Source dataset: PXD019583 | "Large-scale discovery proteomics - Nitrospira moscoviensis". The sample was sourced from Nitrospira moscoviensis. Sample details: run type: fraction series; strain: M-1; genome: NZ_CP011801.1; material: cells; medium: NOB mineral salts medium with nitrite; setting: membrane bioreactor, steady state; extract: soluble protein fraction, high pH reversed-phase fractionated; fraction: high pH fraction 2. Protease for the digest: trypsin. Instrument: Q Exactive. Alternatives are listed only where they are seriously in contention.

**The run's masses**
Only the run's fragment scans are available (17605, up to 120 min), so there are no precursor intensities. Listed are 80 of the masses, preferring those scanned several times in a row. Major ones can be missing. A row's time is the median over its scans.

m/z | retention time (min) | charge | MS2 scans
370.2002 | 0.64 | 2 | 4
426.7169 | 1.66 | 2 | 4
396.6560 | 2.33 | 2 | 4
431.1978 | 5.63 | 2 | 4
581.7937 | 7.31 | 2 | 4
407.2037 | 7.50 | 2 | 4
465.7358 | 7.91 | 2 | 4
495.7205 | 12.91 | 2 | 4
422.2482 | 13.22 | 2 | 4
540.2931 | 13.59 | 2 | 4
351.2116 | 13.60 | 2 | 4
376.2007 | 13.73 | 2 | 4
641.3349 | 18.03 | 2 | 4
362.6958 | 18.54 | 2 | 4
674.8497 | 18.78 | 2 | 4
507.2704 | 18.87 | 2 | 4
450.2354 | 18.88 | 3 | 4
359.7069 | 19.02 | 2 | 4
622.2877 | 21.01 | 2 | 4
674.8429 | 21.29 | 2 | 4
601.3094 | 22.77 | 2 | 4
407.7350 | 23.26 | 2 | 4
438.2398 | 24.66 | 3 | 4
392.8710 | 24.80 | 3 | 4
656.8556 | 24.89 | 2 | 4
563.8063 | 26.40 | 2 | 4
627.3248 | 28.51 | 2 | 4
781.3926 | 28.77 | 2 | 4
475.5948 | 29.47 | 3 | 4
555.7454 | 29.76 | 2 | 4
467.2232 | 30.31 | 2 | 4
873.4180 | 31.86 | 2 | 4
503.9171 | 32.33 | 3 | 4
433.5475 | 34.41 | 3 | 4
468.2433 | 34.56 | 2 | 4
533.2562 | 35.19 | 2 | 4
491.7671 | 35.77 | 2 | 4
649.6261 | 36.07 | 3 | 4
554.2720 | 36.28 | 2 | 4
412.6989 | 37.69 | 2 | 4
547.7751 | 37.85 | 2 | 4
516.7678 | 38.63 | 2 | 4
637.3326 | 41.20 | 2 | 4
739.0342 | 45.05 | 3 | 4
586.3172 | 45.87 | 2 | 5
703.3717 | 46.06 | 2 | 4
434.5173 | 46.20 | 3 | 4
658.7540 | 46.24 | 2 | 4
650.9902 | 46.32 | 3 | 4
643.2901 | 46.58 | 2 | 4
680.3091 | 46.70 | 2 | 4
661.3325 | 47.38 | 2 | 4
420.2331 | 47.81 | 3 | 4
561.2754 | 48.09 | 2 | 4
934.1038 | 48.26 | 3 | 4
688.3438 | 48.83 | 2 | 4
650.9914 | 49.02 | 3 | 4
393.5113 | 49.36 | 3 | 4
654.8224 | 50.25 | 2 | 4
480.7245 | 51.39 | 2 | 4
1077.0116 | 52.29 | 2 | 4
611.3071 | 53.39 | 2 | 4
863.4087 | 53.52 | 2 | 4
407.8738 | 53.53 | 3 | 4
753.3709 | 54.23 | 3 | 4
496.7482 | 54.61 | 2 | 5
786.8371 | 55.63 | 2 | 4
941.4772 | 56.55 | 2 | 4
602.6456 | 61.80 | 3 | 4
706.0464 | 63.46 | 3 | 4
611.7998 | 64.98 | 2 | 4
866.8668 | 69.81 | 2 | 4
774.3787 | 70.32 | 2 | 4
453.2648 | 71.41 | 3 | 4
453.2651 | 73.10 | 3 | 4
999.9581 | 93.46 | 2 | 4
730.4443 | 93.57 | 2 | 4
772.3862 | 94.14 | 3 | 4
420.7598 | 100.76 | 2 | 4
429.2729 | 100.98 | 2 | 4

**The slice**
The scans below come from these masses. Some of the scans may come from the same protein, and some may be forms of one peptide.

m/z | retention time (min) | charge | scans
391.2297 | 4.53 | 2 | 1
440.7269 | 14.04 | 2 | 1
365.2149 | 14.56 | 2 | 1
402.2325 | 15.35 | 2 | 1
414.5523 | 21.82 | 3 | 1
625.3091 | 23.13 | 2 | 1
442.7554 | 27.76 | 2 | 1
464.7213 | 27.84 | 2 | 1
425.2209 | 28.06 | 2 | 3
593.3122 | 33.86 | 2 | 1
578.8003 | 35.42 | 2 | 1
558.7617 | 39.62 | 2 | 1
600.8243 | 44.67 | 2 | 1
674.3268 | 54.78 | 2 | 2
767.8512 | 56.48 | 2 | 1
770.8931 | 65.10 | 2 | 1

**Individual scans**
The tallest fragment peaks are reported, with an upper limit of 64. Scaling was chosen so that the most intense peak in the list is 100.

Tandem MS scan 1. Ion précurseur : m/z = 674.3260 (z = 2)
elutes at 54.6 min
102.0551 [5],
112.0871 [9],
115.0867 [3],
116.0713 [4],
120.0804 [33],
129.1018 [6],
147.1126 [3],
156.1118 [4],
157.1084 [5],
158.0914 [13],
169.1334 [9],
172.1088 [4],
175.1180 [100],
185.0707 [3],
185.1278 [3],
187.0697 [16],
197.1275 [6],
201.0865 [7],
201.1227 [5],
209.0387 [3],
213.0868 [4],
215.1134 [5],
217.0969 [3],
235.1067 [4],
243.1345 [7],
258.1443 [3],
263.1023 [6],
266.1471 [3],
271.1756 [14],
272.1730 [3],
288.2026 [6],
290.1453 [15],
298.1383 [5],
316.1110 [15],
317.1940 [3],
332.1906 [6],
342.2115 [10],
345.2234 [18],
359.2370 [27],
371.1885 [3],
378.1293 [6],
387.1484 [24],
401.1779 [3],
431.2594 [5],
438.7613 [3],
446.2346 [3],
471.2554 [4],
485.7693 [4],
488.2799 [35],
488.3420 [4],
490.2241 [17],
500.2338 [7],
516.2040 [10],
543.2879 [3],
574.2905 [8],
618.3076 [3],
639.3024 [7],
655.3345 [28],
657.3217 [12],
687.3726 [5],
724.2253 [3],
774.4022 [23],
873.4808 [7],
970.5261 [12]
Peaks accounted for: 175.1180 -> y1 +R | 317.1940 -> y3 +AA | 446.2346 -> y4 +E | 574.2905 -> y5 +Q | 687.3726 -> y6 +L | 774.4022 -> y7 +S | 873.4808 -> y8 +V | 970.5261 -> y9 +P | 485.7693 -> y9²⁺ | 543.2879 -> y10²⁺ +D | 263.1023 -> b2 +FD | 378.1293 -> b3 +D | 157.1084 -> y1-H2O | 158.0914 -> y1-NH3 | 235.1067 -> a2 | 102.0551 -> Imm-E | 112.0871 -> Imm-R-NH3 | 120.0804 -> Imm-F
Sequence: FDDPVSLQEAAR, 99%
Source protein: Uncharacterized protein (NITMOv2_0276, A0A0K2G707)

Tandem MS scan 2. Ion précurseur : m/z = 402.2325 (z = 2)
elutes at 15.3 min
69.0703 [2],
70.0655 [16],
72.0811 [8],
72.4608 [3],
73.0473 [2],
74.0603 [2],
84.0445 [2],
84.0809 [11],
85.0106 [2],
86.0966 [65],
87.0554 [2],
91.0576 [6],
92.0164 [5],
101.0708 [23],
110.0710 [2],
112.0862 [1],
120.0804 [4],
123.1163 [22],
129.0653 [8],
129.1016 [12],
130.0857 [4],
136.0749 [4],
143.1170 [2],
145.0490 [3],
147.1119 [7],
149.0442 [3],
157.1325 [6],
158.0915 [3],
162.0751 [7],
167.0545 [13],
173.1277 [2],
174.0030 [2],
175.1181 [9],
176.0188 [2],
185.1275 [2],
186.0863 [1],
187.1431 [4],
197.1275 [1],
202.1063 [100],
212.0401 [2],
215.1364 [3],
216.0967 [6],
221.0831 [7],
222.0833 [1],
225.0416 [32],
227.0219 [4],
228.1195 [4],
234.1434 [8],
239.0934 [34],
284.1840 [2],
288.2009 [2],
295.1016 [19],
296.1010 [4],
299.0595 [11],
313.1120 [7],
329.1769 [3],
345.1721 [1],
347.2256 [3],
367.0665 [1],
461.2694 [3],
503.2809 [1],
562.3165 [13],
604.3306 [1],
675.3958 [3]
Peaks accounted for: 147.1119 -> y1 +K | 234.1434 -> y2 +S | 347.2256 -> y3 +L | 461.2694 -> y4 +N | 562.3165 -> y5 +T | 675.3958 -> y6 +I | 129.0653 -> b2 +GA | 129.1016 -> y1-H2O | 130.0857 -> y1-NH3 | 101.0708 -> a2 | 74.0603 -> Imm-T | 84.0809 -> Imm-K-NH3 | 86.0966 -> Imm-L/I | 87.0554 -> Imm-N
Sequence: GAITNLSK, 99%
Source protein: Magnesium transporter MgtE (mgtE, A0A0K2GGS2)

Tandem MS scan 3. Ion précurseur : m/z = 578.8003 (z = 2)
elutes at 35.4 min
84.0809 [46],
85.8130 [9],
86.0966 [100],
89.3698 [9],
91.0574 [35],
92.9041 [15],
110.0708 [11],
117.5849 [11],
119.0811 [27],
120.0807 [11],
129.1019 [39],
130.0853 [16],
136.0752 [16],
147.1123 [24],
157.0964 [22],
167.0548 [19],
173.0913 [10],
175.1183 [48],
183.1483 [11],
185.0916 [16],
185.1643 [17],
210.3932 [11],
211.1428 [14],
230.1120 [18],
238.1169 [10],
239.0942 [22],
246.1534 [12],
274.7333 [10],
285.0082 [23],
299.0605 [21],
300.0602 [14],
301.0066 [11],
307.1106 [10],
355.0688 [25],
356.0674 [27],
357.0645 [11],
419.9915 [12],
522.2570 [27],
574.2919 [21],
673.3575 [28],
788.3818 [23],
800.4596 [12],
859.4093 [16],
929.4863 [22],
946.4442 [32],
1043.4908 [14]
Peaks accounted for: 175.1183 -> y1 +R | 574.2919 -> y5 | 673.3575 -> y6 +V | 788.3818 -> y7 +D | 859.4093 -> y8 +A | 946.4442 -> y9 +S | 1043.4908 -> y10 +P | 522.2570 -> y10²⁺ | 211.1428 -> b2 +LP | 183.1483 -> a2 | 86.0966 -> Imm-L/I
Sequence: LPSADVGQVDR, 99%
Source protein: Probable inorganic carbon transporter subunit DabA (dabA, A0A0K2GEN9)

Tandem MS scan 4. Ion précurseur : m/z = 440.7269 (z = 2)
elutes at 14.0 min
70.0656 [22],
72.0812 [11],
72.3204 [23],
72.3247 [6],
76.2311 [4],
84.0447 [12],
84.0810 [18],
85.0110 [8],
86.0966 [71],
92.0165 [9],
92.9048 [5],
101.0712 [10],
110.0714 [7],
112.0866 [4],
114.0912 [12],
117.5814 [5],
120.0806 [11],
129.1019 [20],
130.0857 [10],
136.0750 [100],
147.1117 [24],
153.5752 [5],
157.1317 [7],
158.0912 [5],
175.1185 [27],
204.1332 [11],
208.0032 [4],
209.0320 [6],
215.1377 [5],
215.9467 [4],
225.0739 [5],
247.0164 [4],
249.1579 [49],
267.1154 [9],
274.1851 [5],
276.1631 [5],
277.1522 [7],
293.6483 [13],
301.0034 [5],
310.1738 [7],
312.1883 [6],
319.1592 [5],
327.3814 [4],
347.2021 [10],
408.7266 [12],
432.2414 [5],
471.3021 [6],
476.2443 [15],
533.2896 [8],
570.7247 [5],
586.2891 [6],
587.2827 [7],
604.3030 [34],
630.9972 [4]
Peaks accounted for: 175.1185 -> y1 +R | 276.1631 -> y2 +T | 347.2021 -> y3 +A | 476.2443 -> y4 +E | 604.3030 -> y5 +Q | 277.1522 -> b2 +YL | 158.0912 -> y1-NH3 | 586.2891 -> y5-H2O | 293.6483 -> y5-H2O²⁺ | 587.2827 -> b5-H2O | 249.1579 -> a2 | 84.0447 -> Imm-E-H2O | 86.0966 -> Imm-L/I | 101.0712 -> Imm-Q | 112.0866 -> Imm-R-NH3 | 136.0750 -> Imm-Y
Sequence: YLQEATR, 99%
Source protein: Carbamoyltransferase (NITMOv2_3683, A0A0K2GGI8)

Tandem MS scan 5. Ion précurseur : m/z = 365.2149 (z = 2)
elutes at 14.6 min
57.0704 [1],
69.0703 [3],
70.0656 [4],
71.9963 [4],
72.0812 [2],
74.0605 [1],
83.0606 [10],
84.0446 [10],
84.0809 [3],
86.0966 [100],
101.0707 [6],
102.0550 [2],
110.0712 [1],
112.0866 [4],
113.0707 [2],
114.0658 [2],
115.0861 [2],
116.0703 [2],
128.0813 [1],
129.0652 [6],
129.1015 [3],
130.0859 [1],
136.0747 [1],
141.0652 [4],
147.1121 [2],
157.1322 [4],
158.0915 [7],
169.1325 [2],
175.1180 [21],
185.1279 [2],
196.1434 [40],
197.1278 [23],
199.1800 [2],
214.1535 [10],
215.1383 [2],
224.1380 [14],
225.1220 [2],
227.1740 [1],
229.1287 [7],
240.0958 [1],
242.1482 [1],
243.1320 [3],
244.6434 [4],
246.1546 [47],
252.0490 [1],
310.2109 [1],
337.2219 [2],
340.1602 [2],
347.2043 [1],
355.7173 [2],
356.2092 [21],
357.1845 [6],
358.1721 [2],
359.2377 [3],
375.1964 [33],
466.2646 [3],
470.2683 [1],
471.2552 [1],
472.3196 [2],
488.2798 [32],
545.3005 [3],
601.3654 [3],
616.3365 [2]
Peaks accounted for: 175.1180 -> y1 +R | 246.1546 -> y2 +A | 359.2377 -> y3 +L | 488.2798 -> y4 +E | 244.6434 -> y4²⁺ | 545.3005 -> y5 +G | 616.3365 -> y6 +A | 185.1279 -> b2 +IA | 242.1482 -> b3 +G | 158.0915 -> y1-NH3 | 229.1287 -> y2-NH3 | 470.2683 -> y4-H2O | 471.2552 -> y4-NH3 | 224.1380 -> b3-H2O | 466.2646 -> b5-H2O | 157.1322 -> a2 | 214.1535 -> a3 | 356.2092 -> p-H2O²⁺ | 101.0707 -> int AG-CO | 129.0652 -> int AG | 215.1383 -> int EL-CO | 225.1220 -> int EL-H2O | 243.1320 -> int EL | 84.0446 -> Imm-E-H2O | 86.0966 -> Imm-L/I | 102.0550 -> Imm-E | 112.0866 -> Imm-R-NH3
Sequence: IAGELAR, 99%
Source protein: Carbamoyltransferase (NITMOv2_3683, A0A0K2GGI8)

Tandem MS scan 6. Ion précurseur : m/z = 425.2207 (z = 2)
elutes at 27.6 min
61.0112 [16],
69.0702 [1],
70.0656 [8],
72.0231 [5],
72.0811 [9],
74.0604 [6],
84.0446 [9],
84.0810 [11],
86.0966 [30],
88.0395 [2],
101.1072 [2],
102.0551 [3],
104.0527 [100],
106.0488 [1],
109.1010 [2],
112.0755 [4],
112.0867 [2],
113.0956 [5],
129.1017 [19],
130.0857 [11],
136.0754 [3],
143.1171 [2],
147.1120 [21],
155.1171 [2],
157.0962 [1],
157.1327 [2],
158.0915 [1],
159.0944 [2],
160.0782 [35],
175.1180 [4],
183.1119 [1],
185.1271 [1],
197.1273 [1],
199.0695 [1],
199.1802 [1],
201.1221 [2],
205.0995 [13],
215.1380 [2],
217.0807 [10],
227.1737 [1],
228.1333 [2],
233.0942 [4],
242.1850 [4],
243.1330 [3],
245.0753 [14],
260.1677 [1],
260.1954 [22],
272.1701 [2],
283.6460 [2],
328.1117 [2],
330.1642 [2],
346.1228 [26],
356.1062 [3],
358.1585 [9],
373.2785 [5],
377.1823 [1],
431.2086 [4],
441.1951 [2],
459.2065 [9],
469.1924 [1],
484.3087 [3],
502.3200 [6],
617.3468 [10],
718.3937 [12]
Peaks accounted for: 147.1120 -> y1 +K | 260.1954 -> y2 +L | 373.2785 -> y3 +I | 502.3200 -> y4 +E | 617.3468 -> y5 +D | 718.3937 -> y6 +T | 233.0942 -> b2 +MT | 129.1017 -> y1-H2O | 130.0857 -> y1-NH3 | 242.1850 -> y2-H2O | 484.3087 -> y4-H2O | 205.0995 -> a2 | 199.0695 -> int TD-H2O | 199.1802 -> int IL-CO | 215.1380 -> int EI-CO | 217.0807 -> int TD | 227.1737 -> int IL | 243.1330 -> int EI | 245.0753 -> int DE | 328.1117 -> int TDE-H2O | 346.1228 -> int TDE | 358.1585 -> int DEI | 459.2065 -> int TDEI | 74.0604 -> Imm-T | 84.0446 -> Imm-E-H2O | 84.0810 -> Imm-K-NH3 | 86.0966 -> Imm-L/I | 88.0395 -> Imm-D | 101.1072 -> Imm-K | 102.0551 -> Imm-E | 104.0527 -> Imm-M
Sequence: MTDEILK, 99%
Source protein: Uncharacterized protein (NITMOv2_0683, A0A0K2G8D9)

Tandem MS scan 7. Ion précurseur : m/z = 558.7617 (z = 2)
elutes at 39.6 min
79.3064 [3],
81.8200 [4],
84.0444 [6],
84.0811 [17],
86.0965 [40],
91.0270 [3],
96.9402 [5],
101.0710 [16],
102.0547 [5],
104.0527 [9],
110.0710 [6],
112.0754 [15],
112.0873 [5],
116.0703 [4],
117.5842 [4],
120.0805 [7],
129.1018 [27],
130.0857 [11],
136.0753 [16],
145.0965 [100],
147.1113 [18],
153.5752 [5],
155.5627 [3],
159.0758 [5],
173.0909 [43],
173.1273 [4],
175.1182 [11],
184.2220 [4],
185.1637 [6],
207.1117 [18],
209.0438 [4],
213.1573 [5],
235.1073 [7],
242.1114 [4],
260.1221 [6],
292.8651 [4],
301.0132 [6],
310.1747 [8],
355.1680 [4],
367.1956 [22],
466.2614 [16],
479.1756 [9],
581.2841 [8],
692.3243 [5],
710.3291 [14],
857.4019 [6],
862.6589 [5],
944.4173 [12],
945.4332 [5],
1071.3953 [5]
Peaks accounted for: 147.1113 -> y1 +K | 310.1747 -> y2 +Y | 367.1956 -> y3 +G | 466.2614 -> y4 +V | 581.2841 -> y5 +D | 710.3291 -> y6 +E | 857.4019 -> y7 +F | 944.4173 -> y8 +S | 173.0909 -> b2 +TA | 260.1221 -> b3 +S | 129.1018 -> y1-H2O | 130.0857 -> y1-NH3 | 692.3243 -> y6-H2O | 242.1114 -> b3-H2O | 145.0965 -> a2 | 159.0758 -> int AS | 207.1117 -> int SF-CO | 235.1073 -> int SF | 479.1756 -> int SFED | 84.0444 -> Imm-E-H2O | 84.0811 -> Imm-K-NH3 | 102.0547 -> Imm-E | 120.0805 -> Imm-F | 136.0753 -> Imm-Y
Sequence: TASFEDVGYK, 99%
Source protein: Thiamine-monophosphate kinase (thiL, A0A0K2GG58)

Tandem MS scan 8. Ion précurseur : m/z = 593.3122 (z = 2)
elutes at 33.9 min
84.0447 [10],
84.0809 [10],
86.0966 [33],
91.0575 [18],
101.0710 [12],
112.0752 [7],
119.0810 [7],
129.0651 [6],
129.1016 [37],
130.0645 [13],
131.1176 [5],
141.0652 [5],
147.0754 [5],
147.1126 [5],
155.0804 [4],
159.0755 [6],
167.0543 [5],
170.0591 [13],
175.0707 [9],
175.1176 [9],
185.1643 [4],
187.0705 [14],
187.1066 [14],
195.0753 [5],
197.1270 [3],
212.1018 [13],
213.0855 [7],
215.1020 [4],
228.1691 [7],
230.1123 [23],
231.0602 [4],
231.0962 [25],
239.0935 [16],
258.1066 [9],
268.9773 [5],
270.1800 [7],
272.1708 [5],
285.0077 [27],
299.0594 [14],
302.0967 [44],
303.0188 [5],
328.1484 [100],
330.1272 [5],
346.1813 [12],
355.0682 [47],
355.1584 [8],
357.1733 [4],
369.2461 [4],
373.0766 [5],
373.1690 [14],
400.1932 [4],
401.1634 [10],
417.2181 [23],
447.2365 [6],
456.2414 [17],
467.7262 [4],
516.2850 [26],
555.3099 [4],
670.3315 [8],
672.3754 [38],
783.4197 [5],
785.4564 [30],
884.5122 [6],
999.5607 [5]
Peaks accounted for: 175.1176 -> y1 +R | 346.1813 -> y3 +GN | 417.2181 -> y4 +A | 516.2850 -> y5 +V | 672.3754 -> y6 +K[+27.9949] | 785.4564 -> y7 +I | 999.5607 -> y9 +DV | 187.0705 -> b2 +AD | 302.0967 -> b3 +D | 401.1634 -> b4 +V | 670.3315 -> b6 +IK[+27.9949] | 400.1932 -> y4-NH3 | 159.0755 -> a2 | 373.1690 -> a4 | 330.1272 -> int DDV | 369.2461 -> int VIK[+27.9949] | 86.0966 -> Imm-L/I
Sequence: ADDVIK[+27.9949]VAGNR, 90%
Source protein: Acetate--CoA ligase (acsA, A0A0K2GF43)

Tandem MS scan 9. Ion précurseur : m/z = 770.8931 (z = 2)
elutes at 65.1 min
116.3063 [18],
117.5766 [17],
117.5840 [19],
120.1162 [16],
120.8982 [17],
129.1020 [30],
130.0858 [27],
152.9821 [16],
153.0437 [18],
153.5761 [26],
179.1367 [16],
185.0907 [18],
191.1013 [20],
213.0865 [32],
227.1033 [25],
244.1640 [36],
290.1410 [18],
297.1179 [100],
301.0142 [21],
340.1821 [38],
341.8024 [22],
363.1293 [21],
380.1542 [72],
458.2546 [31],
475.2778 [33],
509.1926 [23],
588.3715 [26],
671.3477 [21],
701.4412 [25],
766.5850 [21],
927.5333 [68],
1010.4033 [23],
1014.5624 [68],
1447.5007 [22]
Peaks accounted for: 588.3715 -> y5 | 927.5333 -> y8 +PEL | 297.1179 -> b3 +[-17.0265]-QGQ | 129.1020 -> y1-H2O | 130.0858 -> y1-NH3 | 458.2546 -> y4-NH3 | 380.1542 -> b4-H2O | 509.1926 -> b5-H2O
Sequence: [-17.0265]-QGQTESPELIQSIK, 60%
Source protein: Acetate--CoA ligase (acsA, A0A0K2GF43), if the peptide is right

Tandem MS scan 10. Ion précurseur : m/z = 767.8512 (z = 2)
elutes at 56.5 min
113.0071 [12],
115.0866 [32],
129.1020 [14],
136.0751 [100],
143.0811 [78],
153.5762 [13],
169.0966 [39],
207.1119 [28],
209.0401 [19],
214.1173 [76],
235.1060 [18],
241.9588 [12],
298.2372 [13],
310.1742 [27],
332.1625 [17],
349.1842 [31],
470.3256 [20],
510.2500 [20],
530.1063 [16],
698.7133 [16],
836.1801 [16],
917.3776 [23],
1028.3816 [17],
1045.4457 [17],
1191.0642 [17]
Peaks accounted for: 310.1742 -> y2 +YK | 510.2500 -> y4 +AE | 917.3776 -> y7 +DYE | 1045.4457 -> y8 +Q | 143.0811 -> b2 +AA | 214.1173 -> b3 +A | 129.1020 -> y1-H2O | 115.0866 -> a2 | 207.1119 -> int AY-CO | 235.1060 -> int AY | 136.0751 -> Imm-Y
Sequence: AAAYIQDYEAEYK, 99%
Source protein: Acetate--CoA ligase (acsA, A0A0K2GF43)

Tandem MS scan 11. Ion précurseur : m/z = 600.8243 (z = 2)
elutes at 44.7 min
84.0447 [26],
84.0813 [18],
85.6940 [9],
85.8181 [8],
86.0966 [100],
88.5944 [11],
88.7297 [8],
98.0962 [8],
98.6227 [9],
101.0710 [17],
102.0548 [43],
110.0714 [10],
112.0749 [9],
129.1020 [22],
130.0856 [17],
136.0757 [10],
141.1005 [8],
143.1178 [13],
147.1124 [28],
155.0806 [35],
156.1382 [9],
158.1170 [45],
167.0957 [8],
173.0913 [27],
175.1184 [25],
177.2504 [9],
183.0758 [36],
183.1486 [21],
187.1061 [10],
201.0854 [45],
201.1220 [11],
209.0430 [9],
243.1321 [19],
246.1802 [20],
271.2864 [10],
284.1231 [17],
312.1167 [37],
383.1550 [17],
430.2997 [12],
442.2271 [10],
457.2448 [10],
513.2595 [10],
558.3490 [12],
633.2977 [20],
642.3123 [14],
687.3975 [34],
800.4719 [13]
Peaks accounted for: 147.1124 -> y1 +K | 246.1802 -> y2 +V | 430.2997 -> y4 +AI | 558.3490 -> y5 +Q | 687.3975 -> y6 +E | 800.4719 -> y7 +I | 201.0854 -> b2 +EA | 129.1020 -> y1-H2O | 130.0856 -> y1-NH3 | 183.0758 -> b2-H2O | 312.1167 -> b3-H2O | 383.1550 -> b4-H2O | 102.0548 -> a1 | 173.0913 -> a2 | 243.1321 -> int IE | 442.2271 -> int AIEQ | 84.0447 -> Imm-E-H2O | 84.0813 -> Imm-K-NH3 | 86.0966 -> Imm-L/I | 101.0710 -> Imm-Q
Sequence: EAEAIEQAIVK, 99%
Source protein: 3-isopropylmalate dehydrogenase (leuB, A0A0K2G8M7)

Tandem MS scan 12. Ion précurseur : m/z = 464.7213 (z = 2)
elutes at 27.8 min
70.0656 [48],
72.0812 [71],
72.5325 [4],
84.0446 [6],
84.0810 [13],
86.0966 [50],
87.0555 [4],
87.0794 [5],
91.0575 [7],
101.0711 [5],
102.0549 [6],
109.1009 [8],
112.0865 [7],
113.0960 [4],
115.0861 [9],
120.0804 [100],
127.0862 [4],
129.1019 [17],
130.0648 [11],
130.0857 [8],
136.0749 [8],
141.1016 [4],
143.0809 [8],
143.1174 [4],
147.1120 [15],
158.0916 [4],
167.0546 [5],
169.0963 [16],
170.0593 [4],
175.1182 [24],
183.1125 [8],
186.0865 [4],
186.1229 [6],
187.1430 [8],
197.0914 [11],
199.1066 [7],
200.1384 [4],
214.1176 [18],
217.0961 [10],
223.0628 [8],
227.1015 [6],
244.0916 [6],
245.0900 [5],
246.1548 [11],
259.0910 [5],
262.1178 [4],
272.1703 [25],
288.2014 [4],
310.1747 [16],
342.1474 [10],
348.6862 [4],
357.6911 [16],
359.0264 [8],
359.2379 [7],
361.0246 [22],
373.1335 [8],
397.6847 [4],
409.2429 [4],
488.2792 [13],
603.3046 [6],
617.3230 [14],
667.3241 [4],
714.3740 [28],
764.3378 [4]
Peaks accounted for: 147.1120 -> y1 +K | 310.1747 -> y2 +Y | 409.2429 -> y3 +V | 667.3241 -> y5 +EE | 262.1178 -> b2 +FN | 129.1019 -> y1-H2O | 130.0857 -> y1-NH3 | 245.0900 -> b2-NH3 | 373.1335 -> int NEE | 72.0812 -> Imm-V | 84.0446 -> Imm-E-H2O | 84.0810 -> Imm-K-NH3 | 87.0555 -> Imm-N | 102.0549 -> Imm-E | 120.0804 -> Imm-F | 136.0749 -> Imm-Y
Sequence: FNEEVYK, 98%
Source protein: 1,4-alpha-glucan branching enzyme GlgB (glgB, A0A0K2GH17)
Likely co-fragmented peptide: VNPEEALR, charge 2, m/z 464.25; its peaks: 175.1182 -> y1 | 214.1176 -> b2 | 288.2014 -> y2 | 359.2379 -> y3 | 488.2792 -> y4 | 617.3230 -> y5 | 714.3740 -> y6

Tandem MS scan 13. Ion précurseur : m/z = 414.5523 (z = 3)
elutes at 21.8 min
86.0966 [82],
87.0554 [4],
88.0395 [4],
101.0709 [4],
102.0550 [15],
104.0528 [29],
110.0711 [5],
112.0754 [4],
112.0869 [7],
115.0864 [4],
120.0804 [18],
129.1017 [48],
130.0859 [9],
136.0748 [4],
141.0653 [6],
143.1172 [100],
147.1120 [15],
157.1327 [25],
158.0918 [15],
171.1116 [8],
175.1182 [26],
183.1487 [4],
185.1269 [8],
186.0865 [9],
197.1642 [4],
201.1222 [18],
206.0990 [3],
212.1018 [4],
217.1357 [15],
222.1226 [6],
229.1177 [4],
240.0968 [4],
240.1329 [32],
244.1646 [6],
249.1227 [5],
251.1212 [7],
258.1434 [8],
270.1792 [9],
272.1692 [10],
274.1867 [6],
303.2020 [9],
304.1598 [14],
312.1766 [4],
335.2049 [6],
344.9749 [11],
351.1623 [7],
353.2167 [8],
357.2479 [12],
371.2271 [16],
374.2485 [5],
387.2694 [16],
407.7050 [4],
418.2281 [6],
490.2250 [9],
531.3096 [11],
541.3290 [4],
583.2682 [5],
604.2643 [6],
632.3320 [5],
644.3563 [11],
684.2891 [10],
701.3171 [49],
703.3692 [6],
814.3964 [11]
Peaks accounted for: 175.1182 -> y1 +R | 304.1598 -> y2 +E | 490.2250 -> y4 +GE | 604.2643 -> y5 +N | 701.3171 -> y6 +P | 351.1623 -> y6²⁺ | 814.3964 -> y7 +L | 407.7050 -> y7²⁺ | 171.1116 -> b2 +GI | 541.3290 -> b5 +EKL | 158.0918 -> y1-NH3 | 684.2891 -> y6-NH3 | 143.1172 -> a2 | 212.1018 -> int PN | 240.1329 -> int EK-H2O | 258.1434 -> int EK | 353.2167 -> int IEK-H2O | 371.2271 -> int IEK | 86.0966 -> Imm-L/I | 87.0554 -> Imm-N | 102.0550 -> Imm-E | 112.0869 -> Imm-R-NH3
Sequence: GIEKLPNGEER, 99%
Source protein: 3-isopropylmalate dehydrogenase (leuB, A0A0K2G8M7)

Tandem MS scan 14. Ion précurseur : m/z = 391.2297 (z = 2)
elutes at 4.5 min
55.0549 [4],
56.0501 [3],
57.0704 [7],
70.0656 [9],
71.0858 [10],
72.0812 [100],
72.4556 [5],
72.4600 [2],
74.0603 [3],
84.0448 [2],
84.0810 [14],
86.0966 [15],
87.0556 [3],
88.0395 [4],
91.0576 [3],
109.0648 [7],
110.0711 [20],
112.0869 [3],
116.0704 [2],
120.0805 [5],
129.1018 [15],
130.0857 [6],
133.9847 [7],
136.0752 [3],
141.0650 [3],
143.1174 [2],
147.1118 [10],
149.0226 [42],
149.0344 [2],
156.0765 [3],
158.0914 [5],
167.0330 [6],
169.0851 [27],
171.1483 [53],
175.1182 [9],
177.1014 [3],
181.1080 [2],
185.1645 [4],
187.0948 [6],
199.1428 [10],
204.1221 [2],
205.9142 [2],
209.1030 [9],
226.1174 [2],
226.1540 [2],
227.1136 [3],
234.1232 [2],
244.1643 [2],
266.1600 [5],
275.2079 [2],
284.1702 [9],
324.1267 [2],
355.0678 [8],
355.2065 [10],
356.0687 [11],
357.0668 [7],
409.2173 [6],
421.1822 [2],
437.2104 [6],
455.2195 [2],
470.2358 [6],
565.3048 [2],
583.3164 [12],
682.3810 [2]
Peaks accounted for: 147.1118 -> y1 +K | 284.1702 -> y2 +H | 355.2065 -> y3 +A | 470.2358 -> y4 +D | 583.3164 -> y5 +I | 682.3810 -> y6 +V | 199.1428 -> b2 +VV | 129.1018 -> y1-H2O | 130.0857 -> y1-NH3 | 266.1600 -> y2-H2O | 565.3048 -> y5-H2O | 171.1483 -> a2 | 181.1080 -> int AH-CO | 209.1030 -> int AH | 324.1267 -> int DAH | 437.2104 -> int IDAH | 72.0812 -> Imm-V | 84.0810 -> Imm-K-NH3 | 86.0966 -> Imm-L/I | 88.0395 -> Imm-D | 110.0711 -> Imm-H
Sequence: VVIDAHK, 99%
Source protein: 3-isopropylmalate dehydrogenase (leuB, A0A0K2G8M7)

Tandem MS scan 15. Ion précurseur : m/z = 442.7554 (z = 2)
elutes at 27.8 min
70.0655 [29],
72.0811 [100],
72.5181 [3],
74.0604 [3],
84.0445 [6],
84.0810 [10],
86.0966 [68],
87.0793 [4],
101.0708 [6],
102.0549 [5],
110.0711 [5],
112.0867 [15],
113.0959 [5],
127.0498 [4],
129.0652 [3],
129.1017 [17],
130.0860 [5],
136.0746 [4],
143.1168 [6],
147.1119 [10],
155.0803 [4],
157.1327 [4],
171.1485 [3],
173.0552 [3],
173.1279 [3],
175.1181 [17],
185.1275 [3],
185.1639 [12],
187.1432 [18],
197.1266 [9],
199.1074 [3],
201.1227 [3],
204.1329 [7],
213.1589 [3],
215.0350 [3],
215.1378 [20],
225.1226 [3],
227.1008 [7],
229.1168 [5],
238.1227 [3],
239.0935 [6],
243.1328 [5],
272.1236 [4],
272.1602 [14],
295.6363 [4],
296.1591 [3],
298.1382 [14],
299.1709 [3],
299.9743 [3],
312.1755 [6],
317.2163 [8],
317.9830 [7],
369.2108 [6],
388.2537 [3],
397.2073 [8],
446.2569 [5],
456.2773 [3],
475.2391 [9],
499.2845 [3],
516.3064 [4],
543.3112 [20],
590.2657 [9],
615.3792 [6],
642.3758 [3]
Peaks accounted for: 147.1119 -> y1 +K | 317.2163 -> y3 +AV | 446.2569 -> y4 +E | 543.3112 -> y5 +P | 272.1602 -> y5²⁺ | 642.3758 -> y6 +V | 243.1328 -> b2 +EI | 129.1017 -> y1-H2O | 130.0860 -> y1-NH3 | 225.1226 -> b2-H2O | 102.0549 -> a1 | 215.1378 -> a2 | 185.1639 -> int IV-CO | 197.1266 -> int VP | 199.1074 -> int PE-CO | 213.1589 -> int IV | 227.1008 -> int PE | 298.1382 -> int PEA | 397.2073 -> int VPEA | 70.0655 -> Imm-P | 72.0811 -> Imm-V | 84.0445 -> Imm-E-H2O | 84.0810 -> Imm-K-NH3 | 86.0966 -> Imm-L/I
Sequence: EIVPEAVK, 98%
Source protein: 3-isopropylmalate dehydrogenase (leuB, A0A0K2G8M7)

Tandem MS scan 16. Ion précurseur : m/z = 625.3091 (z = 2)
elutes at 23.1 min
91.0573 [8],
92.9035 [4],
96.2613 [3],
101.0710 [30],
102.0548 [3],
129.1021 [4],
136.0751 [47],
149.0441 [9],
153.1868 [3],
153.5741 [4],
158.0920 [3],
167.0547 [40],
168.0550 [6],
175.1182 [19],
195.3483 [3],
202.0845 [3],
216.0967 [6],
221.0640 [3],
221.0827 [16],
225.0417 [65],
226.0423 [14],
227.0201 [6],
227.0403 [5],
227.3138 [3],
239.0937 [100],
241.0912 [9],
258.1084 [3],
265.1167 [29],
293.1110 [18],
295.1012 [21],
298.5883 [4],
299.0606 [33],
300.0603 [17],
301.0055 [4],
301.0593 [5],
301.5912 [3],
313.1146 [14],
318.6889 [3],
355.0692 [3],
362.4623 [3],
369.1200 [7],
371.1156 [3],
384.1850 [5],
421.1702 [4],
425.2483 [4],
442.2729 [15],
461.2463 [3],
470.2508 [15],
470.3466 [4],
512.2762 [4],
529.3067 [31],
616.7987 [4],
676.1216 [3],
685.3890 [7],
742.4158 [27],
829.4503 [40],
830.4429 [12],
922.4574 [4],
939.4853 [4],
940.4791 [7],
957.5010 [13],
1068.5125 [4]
Peaks accounted for: 175.1182 -> y1 +R | 442.2729 -> y4 +PVA | 529.3067 -> y5 +S | 685.3890 -> y7 +GV | 742.4158 -> y8 +G | 829.4503 -> y9 +S | 957.5010 -> y10 +Q | 293.1110 -> b2 +YE | 421.1702 -> b3 +Q | 158.0920 -> y1-NH3 | 425.2483 -> y4-NH3 | 512.2762 -> y5-NH3 | 939.4853 -> y10-H2O | 940.4791 -> y10-NH3 | 470.2508 -> y10-H2O²⁺ | 265.1167 -> a2 | 616.7987 -> p-NH3²⁺ | 101.0710 -> Imm-Q | 102.0548 -> Imm-E | 136.0751 -> Imm-Y
Sequence: YEQSGGVSPVAR, 99%
Source protein: Putative Peptidase M22 (NITMOv2_1467, A0A0K2GAI9)

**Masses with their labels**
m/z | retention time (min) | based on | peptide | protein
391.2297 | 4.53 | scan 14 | VVIDAHK | leuB
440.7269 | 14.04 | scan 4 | YLQEATR | Carbamoyltransferase (A0A0K2GGI8)
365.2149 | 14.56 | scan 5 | IAGELAR | Carbamoyltransferase (A0A0K2GGI8)
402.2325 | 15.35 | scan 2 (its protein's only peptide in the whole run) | GAITNLSK | mgtE (rests on one peptide)
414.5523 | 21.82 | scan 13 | GIEKLPNGEER | leuB
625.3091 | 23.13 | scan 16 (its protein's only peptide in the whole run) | YEQSGGVSPVAR | Putative Peptidase M22 (A0A0K2GAI9) (rests on one peptide)
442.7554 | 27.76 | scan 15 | EIVPEAVK | leuB
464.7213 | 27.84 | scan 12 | FNEEVYK | glgB
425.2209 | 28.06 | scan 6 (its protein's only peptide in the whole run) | MTDEILK | Uncharacterized protein (A0A0K2G8D9) (rests on one peptide)
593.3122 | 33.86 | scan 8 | ADDVIK[+27.9949]VAGNR | acsA
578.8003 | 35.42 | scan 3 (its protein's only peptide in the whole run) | LPSADVGQVDR | dabA (rests on one peptide)
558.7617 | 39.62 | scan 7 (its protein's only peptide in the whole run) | TASFEDVGYK | thiL (rests on one peptide)
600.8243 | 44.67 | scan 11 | EAEAIEQAIVK | leuB
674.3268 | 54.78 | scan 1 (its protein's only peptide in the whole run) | FDDPVSLQEAAR | Uncharacterized protein (A0A0K2G707) (rests on one peptide)
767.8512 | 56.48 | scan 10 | AAAYIQDYEAEYK | acsA
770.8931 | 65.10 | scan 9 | [-17.0265]-QGQTESPELIQSIK (uncertain) | acsA, if the peptide is right

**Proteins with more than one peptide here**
- Scans 4 and 5: 2 peptides of Carbamoyltransferase (NITMOv2_3683, A0A0K2GGI8). These scans cover residues 294-300 and 398-404 of its 575 residues.
- Scans 8 and 10: 2 peptides of Acetate--CoA ligase (acsA, A0A0K2GF43). These scans cover residues 23-35 and 513-523 of its 629 residues. Scan 9 may belong here too.
- Scans 11, 13, 14 and 15: 4 peptides of 3-isopropylmalate dehydrogenase (leuB, A0A0K2G8M7). These scans cover residues 16-23, 147-157, 205-211 and 314-324 of its 357 residues.